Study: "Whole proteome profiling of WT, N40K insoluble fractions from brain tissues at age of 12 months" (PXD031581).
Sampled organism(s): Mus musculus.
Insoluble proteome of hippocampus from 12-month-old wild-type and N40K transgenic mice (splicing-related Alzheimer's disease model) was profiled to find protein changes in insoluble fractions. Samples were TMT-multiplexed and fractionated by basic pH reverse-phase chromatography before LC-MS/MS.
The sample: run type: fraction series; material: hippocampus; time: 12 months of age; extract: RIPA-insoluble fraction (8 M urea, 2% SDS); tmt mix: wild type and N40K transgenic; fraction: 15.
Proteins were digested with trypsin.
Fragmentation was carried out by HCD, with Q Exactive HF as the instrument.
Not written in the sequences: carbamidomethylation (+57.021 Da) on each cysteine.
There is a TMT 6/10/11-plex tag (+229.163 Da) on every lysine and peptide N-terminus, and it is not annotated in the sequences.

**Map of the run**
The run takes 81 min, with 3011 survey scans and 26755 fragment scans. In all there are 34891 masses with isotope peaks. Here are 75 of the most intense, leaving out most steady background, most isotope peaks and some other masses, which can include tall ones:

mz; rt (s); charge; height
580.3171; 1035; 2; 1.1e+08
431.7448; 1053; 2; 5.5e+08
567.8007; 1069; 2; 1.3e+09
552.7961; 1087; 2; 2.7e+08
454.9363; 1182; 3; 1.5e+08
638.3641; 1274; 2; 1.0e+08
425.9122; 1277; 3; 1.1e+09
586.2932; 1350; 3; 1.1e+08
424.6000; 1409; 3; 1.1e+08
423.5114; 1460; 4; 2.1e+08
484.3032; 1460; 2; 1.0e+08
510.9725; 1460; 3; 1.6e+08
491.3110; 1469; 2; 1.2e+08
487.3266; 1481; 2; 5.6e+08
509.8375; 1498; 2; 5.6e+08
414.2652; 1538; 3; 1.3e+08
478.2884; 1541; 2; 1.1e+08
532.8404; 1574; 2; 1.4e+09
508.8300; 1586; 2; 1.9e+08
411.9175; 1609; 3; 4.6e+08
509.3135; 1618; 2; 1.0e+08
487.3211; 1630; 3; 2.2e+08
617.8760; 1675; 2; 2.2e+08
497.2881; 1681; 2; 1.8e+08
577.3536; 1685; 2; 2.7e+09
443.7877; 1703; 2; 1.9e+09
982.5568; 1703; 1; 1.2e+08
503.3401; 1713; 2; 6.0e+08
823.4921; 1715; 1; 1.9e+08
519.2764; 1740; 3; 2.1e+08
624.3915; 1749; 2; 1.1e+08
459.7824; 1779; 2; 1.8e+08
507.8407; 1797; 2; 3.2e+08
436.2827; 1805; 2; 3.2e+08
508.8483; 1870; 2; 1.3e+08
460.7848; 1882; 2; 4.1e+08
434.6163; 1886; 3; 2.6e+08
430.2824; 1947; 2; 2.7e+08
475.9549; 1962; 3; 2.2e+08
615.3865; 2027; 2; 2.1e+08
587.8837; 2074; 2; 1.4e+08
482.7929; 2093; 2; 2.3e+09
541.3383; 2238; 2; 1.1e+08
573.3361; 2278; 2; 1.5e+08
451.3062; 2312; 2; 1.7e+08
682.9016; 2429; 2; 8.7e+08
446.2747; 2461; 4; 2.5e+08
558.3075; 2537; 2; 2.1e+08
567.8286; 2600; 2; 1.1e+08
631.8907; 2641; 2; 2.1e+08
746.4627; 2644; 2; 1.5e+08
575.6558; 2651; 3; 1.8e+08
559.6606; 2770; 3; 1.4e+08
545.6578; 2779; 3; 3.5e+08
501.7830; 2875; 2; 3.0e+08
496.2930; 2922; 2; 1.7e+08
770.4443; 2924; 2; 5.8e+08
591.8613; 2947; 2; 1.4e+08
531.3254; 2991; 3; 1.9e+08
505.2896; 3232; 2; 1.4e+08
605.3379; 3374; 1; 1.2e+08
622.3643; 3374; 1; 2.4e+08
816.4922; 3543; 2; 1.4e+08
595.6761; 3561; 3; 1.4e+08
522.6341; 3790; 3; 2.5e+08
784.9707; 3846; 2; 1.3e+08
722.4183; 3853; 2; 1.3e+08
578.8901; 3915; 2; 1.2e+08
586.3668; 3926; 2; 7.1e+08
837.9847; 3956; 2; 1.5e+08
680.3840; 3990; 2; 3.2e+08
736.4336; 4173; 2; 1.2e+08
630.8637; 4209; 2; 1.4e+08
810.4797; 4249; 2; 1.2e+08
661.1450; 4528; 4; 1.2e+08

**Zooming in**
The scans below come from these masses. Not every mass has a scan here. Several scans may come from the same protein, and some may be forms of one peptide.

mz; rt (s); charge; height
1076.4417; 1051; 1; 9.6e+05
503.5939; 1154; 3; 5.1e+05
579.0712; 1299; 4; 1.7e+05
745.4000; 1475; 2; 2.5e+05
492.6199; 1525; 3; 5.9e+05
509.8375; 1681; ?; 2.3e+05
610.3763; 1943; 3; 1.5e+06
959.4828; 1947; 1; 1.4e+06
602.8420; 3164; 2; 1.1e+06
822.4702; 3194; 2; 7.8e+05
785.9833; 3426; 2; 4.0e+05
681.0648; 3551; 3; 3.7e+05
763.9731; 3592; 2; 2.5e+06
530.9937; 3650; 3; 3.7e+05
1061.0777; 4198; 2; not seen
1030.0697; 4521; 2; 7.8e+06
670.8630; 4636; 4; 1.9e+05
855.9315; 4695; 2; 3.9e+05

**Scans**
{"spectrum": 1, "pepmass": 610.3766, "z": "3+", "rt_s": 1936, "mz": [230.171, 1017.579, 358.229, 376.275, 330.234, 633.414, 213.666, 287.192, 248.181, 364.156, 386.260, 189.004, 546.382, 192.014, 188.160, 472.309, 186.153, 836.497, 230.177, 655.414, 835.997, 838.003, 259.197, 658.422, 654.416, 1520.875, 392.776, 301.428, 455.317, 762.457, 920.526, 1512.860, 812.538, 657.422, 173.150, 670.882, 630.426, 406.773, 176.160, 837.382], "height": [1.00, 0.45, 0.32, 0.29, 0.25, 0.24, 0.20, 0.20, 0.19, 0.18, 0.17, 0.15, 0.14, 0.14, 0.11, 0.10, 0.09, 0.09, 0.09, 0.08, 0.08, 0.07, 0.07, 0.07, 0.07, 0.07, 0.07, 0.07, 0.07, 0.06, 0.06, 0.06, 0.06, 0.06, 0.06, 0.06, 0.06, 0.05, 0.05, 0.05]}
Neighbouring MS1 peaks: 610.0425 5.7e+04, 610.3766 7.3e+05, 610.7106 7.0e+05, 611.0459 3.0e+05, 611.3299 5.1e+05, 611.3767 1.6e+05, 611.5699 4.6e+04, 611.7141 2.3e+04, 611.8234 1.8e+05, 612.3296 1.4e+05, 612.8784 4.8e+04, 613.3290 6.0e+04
Best candidate: GAPKPGTESGLK
Reliability: high, 99%
Source protein: Leucine zipper protein 1 (Luzp1, Q8R4U7)
Assigned peaks: y1 (376.275); y3 (546.382); y4 (633.414); y5 (762.457); y7 (920.526); y8 (1017.579); b1 (287.192); b2 (358.229); b4 (812.538); b4²⁺ (406.773); b10²⁺ (670.882); a1 (259.197); a2 (330.234); intact tag (230.171)

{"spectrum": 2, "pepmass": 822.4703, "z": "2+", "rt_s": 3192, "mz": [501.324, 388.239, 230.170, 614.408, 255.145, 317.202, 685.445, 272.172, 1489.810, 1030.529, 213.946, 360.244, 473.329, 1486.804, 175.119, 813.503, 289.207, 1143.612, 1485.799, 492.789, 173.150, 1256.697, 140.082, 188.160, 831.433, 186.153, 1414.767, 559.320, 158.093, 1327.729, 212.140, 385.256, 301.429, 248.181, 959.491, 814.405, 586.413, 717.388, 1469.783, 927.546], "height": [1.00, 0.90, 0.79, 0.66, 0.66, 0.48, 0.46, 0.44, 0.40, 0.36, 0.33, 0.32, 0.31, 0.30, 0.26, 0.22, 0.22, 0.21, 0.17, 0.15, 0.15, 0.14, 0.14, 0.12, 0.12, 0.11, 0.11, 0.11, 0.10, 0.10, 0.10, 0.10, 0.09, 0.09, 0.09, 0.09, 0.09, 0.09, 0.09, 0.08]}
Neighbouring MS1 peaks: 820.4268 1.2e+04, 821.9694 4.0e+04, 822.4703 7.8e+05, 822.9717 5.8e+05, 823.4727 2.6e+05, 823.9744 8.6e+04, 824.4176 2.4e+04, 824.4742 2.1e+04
Best candidate: SALLAQNGTSSLPR
Reliability: high, 99%
Source protein: Pleckstrin homology-like domain family B member 1 (Phldb1, Q6PDH0)
Assigned peaks: y1 (175.119); y2 (272.172); y3 (385.256); y5 (559.320); y7 (717.388); y8 (831.433); y9 (959.491); y10 (1030.529); y11 (1143.612); y12 (1256.697); y13 (1327.729); b1 (317.202); b2 (388.239); b3 (501.324); b4 (614.408); b5 (685.445); b6 (813.503); b7 (927.546); y1-NH3 (158.093); y2-NH3 (255.145); y8-NH3 (814.405); a1 (289.207); a2 (360.244); a3 (473.329); a4 (586.413); intact tag (230.170)

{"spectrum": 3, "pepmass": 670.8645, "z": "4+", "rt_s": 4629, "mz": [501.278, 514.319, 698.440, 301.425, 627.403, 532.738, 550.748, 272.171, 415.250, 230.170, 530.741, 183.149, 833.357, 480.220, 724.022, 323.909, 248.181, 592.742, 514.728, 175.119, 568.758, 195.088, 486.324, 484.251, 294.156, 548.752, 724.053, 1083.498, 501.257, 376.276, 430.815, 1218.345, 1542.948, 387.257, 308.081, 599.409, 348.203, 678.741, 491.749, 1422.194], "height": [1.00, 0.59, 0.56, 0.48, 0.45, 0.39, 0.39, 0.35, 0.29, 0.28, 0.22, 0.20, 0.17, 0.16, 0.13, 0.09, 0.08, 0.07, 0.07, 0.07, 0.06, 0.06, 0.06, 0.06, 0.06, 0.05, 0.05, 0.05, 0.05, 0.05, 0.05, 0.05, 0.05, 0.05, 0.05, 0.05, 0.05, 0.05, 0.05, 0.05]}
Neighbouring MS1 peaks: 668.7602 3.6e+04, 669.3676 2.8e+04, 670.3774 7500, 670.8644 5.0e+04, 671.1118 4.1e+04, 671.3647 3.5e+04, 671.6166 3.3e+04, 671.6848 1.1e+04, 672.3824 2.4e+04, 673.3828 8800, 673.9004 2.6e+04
Best candidate: GQVLAPLPIHGVADHLGCDPQTR
Reliability: fairly high, 90%
Source protein: E3 ubiquitin-protein ligase RNF130 (Rnf130, Q8VEM1)
Assigned peaks: y1 (175.119); y4 (501.278); y7 (833.357); y9 (1083.498); b2 (415.250); b3 (514.319); b4 (627.403); b5 (698.440); y4-NH3 (484.251); a2 (387.257); a3 (486.324); a4 (599.409); HG internal (195.088); HGV internal (294.156); PIH internal (348.203); intact tag (230.170)

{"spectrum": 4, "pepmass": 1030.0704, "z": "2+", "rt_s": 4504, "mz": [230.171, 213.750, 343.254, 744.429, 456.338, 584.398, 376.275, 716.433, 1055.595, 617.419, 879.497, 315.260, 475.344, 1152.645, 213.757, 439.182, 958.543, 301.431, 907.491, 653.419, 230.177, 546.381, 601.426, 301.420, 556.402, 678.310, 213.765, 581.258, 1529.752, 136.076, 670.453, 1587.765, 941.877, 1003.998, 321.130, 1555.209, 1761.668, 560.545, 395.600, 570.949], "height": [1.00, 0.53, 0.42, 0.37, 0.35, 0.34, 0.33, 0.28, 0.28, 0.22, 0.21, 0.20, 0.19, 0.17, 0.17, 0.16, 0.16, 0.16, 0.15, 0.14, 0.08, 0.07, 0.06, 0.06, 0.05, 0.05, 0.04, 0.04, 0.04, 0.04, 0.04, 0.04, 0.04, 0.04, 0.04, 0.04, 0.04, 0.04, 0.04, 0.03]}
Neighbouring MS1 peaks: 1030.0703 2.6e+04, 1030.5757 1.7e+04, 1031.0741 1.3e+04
Best candidate: LLQCYPPPEDAAVK
Reliability: high, 99%
Source protein: AP-2 complex subunit alpha-1 (Ap2a1, P17426)
Assigned peaks: y1 (376.275); y2 (475.344); y3 (546.381); y4 (617.419); y7 (958.543); y8 (1055.595); y9 (1152.645); b1 (343.254); b2 (456.338); b3 (584.398); b4 (744.429); b5 (907.491); a1 (315.260); a3 (556.402); a4 (716.433); a5 (879.497); PPED internal (439.182); PPEDAA internal (581.258); Y immonium (136.076); intact tag (230.171)

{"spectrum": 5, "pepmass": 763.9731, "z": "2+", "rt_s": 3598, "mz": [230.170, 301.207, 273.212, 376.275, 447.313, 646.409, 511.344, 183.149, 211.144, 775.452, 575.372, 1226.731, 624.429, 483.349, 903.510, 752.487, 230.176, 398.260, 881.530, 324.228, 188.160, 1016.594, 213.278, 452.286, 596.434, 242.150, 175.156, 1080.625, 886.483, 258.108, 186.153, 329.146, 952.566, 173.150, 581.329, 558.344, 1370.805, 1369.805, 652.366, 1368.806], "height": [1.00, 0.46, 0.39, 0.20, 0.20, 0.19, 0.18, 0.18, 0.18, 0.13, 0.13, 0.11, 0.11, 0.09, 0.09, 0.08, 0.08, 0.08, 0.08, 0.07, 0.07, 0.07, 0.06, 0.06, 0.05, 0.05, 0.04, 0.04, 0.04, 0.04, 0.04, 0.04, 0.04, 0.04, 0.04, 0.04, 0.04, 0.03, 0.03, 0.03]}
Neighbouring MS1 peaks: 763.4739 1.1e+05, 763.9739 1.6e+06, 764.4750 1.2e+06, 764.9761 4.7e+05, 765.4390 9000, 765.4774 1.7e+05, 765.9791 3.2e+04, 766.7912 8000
Best candidate: APLLQEAQAK
Reliability: high, 99%
Source protein: 5'-nucleotidase domain-containing protein 3 (Nt5dc3, Q3UHB1)
Assigned peaks: y1 (376.275); y2 (447.313); y3 (575.372); y4 (646.409); y5 (775.452); y6 (903.510); y7 (1016.594); y9 (1226.731); b1 (301.207); b2 (398.260); b3 (511.344); b4 (624.429); b5 (752.487); b6 (881.530); b7 (952.566); b8 (1080.625); y3-NH3 (558.344); y6-NH3 (886.483); a1 (273.212); a3 (483.349); a4 (596.434); PL-CO internal (183.149); PL internal (211.144); LQ internal (242.150); QE internal (258.108); PLL internal (324.228); QEA internal (329.146); PLLQ internal (452.286); PLLQE internal (581.329); PLLQEA internal (652.366); intact tag (230.170)

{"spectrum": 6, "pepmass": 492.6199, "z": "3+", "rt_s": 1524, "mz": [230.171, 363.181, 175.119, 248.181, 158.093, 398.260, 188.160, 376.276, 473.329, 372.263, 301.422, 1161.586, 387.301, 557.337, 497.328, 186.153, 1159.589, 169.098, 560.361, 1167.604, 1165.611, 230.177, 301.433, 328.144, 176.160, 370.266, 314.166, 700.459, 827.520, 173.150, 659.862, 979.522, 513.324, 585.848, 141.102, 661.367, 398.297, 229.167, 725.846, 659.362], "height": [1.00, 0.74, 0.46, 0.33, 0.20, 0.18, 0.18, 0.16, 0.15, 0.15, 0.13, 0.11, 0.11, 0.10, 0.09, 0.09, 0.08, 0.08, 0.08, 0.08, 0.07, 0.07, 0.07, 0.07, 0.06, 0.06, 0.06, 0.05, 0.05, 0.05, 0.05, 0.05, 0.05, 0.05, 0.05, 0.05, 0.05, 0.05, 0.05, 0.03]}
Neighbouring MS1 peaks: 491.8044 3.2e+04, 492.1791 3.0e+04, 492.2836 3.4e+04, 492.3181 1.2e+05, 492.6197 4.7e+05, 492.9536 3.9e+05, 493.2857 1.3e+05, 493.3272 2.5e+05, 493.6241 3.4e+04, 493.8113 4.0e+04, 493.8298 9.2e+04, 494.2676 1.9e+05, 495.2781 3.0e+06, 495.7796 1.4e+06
Best candidate: PAVSKGDGMR
Reliability: high, 99%
Source protein: AP-2 complex subunit alpha-1 (Ap2a1, P17426) (or a close relative)
Assigned peaks: y1 (175.119); y3 (363.181); y7 (979.522); b2 (398.260); b3 (497.328); b7²⁺ (557.337); b8²⁺ (585.848); y1-NH3 (158.093); a2 (370.266); intact tag (230.171)

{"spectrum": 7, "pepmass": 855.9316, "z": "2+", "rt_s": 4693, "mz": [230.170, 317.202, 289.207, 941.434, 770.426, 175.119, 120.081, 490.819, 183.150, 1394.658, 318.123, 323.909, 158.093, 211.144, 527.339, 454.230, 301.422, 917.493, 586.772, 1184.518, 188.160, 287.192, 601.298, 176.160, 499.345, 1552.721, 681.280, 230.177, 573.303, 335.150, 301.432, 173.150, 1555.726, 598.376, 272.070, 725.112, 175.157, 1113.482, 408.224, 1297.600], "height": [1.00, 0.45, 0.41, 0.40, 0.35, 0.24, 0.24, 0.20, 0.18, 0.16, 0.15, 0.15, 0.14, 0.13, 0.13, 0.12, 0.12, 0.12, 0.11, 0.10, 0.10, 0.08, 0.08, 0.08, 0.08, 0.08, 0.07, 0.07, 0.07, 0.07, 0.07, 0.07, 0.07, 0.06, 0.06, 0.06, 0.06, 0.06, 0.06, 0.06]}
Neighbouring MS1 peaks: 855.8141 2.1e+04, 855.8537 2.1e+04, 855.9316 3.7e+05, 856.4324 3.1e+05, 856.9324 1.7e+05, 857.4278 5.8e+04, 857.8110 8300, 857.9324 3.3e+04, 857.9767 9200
Best candidate: SPLAGDFISMQCR
Reliability: high, 99%
Source protein: Actin-like protein 6B (Actl6b, Q99MR0)
Assigned peaks: y1 (175.119); y2 (335.150); y5 (681.280); y7 (941.434); y9 (1113.482); y10 (1184.518); y11 (1297.600); y12 (1394.658); b1 (317.202); b3 (527.339); b4 (598.376); b6 (770.426); b7 (917.493); y1-NH3 (158.093); y2-NH3 (318.123); a1 (289.207); a3 (499.345); PL-CO internal (183.150); PL internal (211.144); PLAGD internal (454.230); PLAGDF internal (601.298); F immonium (120.081); intact tag (230.170)

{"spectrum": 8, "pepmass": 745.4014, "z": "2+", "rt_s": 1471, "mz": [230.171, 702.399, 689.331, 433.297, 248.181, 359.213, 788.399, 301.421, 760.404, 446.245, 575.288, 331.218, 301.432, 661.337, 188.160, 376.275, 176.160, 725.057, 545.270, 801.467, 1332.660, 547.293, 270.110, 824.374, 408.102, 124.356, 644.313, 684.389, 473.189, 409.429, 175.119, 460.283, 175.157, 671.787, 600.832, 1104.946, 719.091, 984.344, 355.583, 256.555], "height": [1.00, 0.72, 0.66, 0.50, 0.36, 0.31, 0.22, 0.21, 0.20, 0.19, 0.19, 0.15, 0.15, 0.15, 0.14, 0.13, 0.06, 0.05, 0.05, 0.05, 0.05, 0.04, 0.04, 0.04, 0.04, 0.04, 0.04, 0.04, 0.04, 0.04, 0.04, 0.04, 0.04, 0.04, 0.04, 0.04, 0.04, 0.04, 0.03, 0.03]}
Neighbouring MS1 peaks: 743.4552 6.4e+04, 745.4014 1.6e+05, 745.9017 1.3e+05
Best candidate: ESENVPGDGK
Reliability: high, 99%
Source protein: E3 ubiquitin-protein ligase RBBP6 (Rbbp6, P97868)
Assigned peaks: y1 (376.275); y2 (433.297); y5 (702.399); y6 (801.467); b1 (359.213); b2 (446.245); b3 (575.288); b4 (689.331); b5 (788.399); y5-H2O (684.389); a1 (331.218); a3 (547.293); a4 (661.337); a5 (760.404); PGD internal (270.110); intact tag (230.171)

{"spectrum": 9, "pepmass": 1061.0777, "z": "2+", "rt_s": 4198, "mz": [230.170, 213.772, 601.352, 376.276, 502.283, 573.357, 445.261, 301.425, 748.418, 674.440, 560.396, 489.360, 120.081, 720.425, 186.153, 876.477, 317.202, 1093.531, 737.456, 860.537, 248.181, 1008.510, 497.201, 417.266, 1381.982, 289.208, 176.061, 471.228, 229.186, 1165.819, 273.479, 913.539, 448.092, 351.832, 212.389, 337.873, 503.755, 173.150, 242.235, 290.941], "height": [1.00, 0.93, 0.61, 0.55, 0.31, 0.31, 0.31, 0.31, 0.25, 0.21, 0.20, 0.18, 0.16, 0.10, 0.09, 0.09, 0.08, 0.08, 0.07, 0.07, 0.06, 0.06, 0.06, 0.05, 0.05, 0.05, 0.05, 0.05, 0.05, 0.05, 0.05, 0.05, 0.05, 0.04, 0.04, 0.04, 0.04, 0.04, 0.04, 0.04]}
Best candidate: SQGVFQCGPASVNAIK
Reliability: high, 99%
Source protein: Protein-glutamine gamma-glutamyltransferase E (Tgm3, Q08189)
Assigned peaks: y1 (376.276); y2 (489.360); y3 (560.396); y4 (674.440); y6 (860.537); b1 (317.202); b2 (445.261); b3 (502.283); b4 (601.352); b5 (748.418); b6 (876.477); b8 (1093.531); a1 (289.208); a2 (417.266); a4 (573.357); a5 (720.425); F immonium (120.081); intact tag (230.170)

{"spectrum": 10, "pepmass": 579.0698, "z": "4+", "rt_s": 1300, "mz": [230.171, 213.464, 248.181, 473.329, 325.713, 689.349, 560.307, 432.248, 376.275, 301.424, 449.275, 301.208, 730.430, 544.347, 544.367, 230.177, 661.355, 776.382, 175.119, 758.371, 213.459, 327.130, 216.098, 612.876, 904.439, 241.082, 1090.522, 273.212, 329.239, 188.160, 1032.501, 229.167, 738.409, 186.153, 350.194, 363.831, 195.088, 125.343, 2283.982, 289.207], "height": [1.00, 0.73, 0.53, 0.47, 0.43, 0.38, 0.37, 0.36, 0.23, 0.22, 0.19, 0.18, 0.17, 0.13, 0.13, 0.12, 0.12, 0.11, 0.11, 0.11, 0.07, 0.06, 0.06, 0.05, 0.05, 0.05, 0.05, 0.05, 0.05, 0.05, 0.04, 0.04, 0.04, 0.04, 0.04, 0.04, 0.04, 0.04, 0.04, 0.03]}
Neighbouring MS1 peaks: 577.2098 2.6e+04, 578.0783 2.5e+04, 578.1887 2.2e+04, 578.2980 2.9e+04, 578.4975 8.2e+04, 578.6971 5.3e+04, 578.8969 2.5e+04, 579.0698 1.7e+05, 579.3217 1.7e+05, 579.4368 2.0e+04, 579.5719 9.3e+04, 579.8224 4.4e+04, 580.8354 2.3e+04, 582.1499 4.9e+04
Best candidate: AMQESQQGHKGEAPK
Reliability: high, 99%
Source protein: SH3 and multiple ankyrin repeat domains protein 2 (Shank2, Q80Z38)
Assigned peaks: y1 (376.275); y2 (473.329); y3 (544.367); y5 (730.430); y6²⁺ (544.347); y7²⁺ (612.876); b1 (301.208); b2 (432.248); b3 (560.307); b4 (689.349); b5 (776.382); b6 (904.439); b7 (1032.501); b5-H2O (758.371); a1 (273.212); a4 (661.355); GH internal (195.088); SQ internal (216.098); intact tag (230.171)

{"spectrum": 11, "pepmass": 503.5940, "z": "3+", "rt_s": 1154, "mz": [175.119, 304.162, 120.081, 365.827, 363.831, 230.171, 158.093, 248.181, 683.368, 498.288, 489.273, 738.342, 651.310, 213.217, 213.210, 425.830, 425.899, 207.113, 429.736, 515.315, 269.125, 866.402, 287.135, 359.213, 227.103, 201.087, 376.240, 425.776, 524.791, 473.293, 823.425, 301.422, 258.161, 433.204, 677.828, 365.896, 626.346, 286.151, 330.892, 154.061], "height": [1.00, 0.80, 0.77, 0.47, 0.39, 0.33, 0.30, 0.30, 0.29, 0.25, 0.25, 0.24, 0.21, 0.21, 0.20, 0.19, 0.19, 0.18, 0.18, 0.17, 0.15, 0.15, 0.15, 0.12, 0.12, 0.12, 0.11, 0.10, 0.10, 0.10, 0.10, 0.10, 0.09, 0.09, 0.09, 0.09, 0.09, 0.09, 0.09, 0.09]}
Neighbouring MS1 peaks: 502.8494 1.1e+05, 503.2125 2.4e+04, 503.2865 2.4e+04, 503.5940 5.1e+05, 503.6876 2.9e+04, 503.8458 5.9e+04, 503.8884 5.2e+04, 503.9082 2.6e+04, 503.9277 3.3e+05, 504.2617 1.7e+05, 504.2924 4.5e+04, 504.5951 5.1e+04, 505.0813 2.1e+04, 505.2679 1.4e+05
Best candidate: ERQGASFAEER
Reliability: high, 99%
Source protein: Leucine zipper putative tumor suppressor 3 (Lzts3, A2AHG0)
Assigned peaks: y1 (175.119); y2 (304.162); y3 (433.204); y5 (651.310); y6 (738.342); y8 (866.402); b1 (359.213); b2 (515.315); b2²⁺ (258.161); b6²⁺ (429.736); y1-NH3 (158.093); y2-H2O (286.151); y2-NH3 (287.135); b2-NH3 (498.288); b3-NH3 (626.346); b4-NH3 (683.368); AE internal (201.087); F immonium (120.081); intact tag (230.171)

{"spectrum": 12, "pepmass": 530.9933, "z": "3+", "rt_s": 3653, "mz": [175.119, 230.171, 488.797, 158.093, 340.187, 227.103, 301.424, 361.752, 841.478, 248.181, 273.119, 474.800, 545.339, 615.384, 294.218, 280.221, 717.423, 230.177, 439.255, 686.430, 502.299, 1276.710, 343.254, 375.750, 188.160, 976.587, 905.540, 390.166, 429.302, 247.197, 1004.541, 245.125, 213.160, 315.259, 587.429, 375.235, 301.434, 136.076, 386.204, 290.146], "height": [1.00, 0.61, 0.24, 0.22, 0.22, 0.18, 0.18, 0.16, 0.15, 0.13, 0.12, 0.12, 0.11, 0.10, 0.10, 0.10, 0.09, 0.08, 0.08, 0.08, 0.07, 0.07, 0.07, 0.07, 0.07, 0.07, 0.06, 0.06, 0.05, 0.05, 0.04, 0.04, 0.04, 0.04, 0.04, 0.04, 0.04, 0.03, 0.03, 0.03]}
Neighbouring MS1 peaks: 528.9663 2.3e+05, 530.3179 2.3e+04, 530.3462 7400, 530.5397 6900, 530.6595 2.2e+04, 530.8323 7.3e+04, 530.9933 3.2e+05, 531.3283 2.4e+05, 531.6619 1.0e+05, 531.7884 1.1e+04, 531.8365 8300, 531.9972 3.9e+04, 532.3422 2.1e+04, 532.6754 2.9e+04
Best candidate: KYPELVLDR
Reliability: high, 99%
Source protein: Protocadherin beta-6 (Pcdhb6, Q91XZ4) (or a close relative)
Assigned peaks: y1 (175.119); y2 (290.146); y4 (502.299); y5 (615.384); y7 (841.478); y8 (1004.541); b1 (587.429); b1²⁺ (294.218); b2²⁺ (375.750); b4 (976.587); b4²⁺ (488.797); b5²⁺ (545.339); y1-NH3 (158.093); y2-NH3 (273.119); y3-NH3 (386.204); LV internal (213.160); PE internal (227.103); PEL internal (340.187); YPE internal (390.166); PELV internal (439.255); Y immonium (136.076); intact tag (230.171)

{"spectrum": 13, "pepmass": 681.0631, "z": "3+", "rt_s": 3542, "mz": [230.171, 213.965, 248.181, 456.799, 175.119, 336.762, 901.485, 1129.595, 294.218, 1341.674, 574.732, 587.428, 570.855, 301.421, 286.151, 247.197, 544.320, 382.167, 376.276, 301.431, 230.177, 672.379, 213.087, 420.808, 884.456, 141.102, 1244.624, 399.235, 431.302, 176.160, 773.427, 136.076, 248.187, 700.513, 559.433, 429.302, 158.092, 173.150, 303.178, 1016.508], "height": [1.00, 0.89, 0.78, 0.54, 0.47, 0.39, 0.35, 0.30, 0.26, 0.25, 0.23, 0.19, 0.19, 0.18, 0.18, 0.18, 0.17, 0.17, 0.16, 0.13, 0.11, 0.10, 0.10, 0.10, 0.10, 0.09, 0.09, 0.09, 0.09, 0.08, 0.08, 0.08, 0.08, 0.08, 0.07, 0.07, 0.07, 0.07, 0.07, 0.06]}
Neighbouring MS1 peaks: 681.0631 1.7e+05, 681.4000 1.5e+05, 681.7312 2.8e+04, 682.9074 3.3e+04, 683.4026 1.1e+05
Best candidate: KLPDLDQTQGALQR
Reliability: fairly high, 90%
Source protein: WD repeat-containing protein 74 (Wdr74, Q8VCG3)
Assigned peaks: y1 (175.119); y2 (303.178); y5 (544.320); y6 (672.379); y7 (773.427); y8 (901.485); y9 (1016.508); y10 (1129.595); y11 (1244.624); y12 (1341.674); b1 (587.428); b1²⁺ (294.218); b2 (700.513); b4²⁺ (456.799); b6²⁺ (570.855); y1-NH3 (158.092); y2-NH3 (286.151); y3-NH3 (399.235); y8-NH3 (884.456); a1 (559.433); PD internal (213.087); intact tag (230.171)

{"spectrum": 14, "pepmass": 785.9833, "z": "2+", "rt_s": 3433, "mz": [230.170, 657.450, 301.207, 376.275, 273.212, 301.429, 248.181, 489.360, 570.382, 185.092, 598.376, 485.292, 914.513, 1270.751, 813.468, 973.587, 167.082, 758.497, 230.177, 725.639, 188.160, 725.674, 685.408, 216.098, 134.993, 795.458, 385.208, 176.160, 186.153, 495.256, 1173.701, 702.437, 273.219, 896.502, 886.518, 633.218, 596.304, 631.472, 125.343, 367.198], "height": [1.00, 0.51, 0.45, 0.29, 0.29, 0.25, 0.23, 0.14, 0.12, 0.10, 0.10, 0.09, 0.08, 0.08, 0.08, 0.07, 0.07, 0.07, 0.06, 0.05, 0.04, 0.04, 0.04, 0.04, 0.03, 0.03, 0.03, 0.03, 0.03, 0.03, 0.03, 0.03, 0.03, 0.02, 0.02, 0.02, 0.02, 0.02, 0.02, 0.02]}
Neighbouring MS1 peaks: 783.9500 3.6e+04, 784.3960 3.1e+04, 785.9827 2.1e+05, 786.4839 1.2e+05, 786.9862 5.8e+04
Best candidate: APSISQTPALK
Reliability: high, 99%
Source protein: Phospholipase DDHD1 (Ddhd1, Q80YA3)
Assigned peaks: y1 (376.275); y2 (489.360); y4 (657.450); y5 (758.497); y7 (973.587); y9 (1173.701); y10 (1270.751); b1 (301.207); b3 (485.292); b4 (598.376); b5 (685.408); b6 (813.468); b7 (914.513); b6-H2O (795.458); b7-H2O (896.502); a1 (273.212); a4 (570.382); a7 (886.518); PS-H2O internal (167.082); PS internal (185.092); SQ internal (216.098); PSIS internal (385.208); intact tag (230.170)

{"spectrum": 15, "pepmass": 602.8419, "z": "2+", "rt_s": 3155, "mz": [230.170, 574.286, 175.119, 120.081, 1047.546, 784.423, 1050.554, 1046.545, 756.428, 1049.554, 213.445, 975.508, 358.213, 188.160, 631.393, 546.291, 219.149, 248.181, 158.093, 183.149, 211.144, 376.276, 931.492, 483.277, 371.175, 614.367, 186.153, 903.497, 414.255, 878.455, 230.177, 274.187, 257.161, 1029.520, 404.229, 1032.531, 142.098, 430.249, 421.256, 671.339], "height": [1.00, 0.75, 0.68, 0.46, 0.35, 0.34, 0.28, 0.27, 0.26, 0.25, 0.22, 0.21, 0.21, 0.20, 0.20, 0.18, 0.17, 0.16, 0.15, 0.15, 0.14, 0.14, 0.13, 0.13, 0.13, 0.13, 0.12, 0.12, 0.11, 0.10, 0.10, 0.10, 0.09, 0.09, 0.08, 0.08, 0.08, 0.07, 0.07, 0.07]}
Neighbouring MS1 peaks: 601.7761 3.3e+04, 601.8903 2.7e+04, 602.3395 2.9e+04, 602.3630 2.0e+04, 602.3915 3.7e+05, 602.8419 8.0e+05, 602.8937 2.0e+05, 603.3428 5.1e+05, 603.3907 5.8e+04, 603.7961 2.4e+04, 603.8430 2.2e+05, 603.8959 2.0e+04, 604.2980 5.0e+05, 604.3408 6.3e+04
Best candidate: PSCPLFVR
Reliability: high, 99%
Source protein: Transmembrane protein 33 (Tmem33, Q9CR67)
Assigned peaks: y1 (175.119); y2 (274.187); y3 (421.256); y5 (631.393); y7 (878.455); b2 (414.255); b3 (574.286); b4 (671.339); b5 (784.423); b6 (931.492); y1-NH3 (158.093); y2-NH3 (257.161); y3-NH3 (404.229); y5-NH3 (614.367); a3 (546.291); a5 (756.428); a6 (903.497); PL-CO internal (183.149); PL internal (211.144); PLF internal (358.213); CPL internal (371.175); F immonium (120.081); intact tag (230.170)

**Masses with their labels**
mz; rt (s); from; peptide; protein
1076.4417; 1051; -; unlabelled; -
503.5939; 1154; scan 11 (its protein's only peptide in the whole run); ERQGASFAEER; Lzts3 (rests on one peptide)
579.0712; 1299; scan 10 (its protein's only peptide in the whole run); AMQESQQGHKGEAPK; Shank2 (rests on one peptide)
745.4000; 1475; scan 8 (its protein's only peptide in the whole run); ESENVPGDGK; Rbbp6 (rests on one peptide)
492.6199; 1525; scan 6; PAVSKGDGMR; Ap2a1 (or a close relative)
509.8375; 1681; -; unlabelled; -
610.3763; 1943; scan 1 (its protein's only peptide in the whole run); GAPKPGTESGLK; Luzp1 (rests on one peptide)
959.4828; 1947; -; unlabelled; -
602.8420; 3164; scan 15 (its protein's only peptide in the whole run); PSCPLFVR; Tmem33 (rests on one peptide)
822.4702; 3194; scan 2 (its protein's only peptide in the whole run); SALLAQNGTSSLPR; Phldb1 (rests on one peptide)
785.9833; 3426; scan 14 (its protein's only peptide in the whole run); APSISQTPALK; Ddhd1 (rests on one peptide)
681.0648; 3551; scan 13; KLPDLDQTQGALQR; Wdr74
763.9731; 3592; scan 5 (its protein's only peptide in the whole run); APLLQEAQAK; Nt5dc3 (rests on one peptide)
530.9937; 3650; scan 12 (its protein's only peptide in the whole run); KYPELVLDR; Pcdhb6 (or a close relative) (rests on one peptide)
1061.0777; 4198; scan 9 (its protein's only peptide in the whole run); SQGVFQCGPASVNAIK; Tgm3 (rests on one peptide)
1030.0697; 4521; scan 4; LLQCYPPPEDAAVK; Ap2a1
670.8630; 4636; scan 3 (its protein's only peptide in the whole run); GQVLAPLPIHGVADHLGCDPQTR; Rnf130 (rests on one peptide)
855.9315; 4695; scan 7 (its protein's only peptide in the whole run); SPLAGDFISMQCR; Actl6b (rests on one peptide)

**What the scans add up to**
- Scans 4 and 6: 2 peptides of AP-2 complex subunit alpha-1 (Ap2a1, P17426). These scans cover residues 2-11 and 264-277 of its 977 residues. 1 of the peptides could also come from a close relative.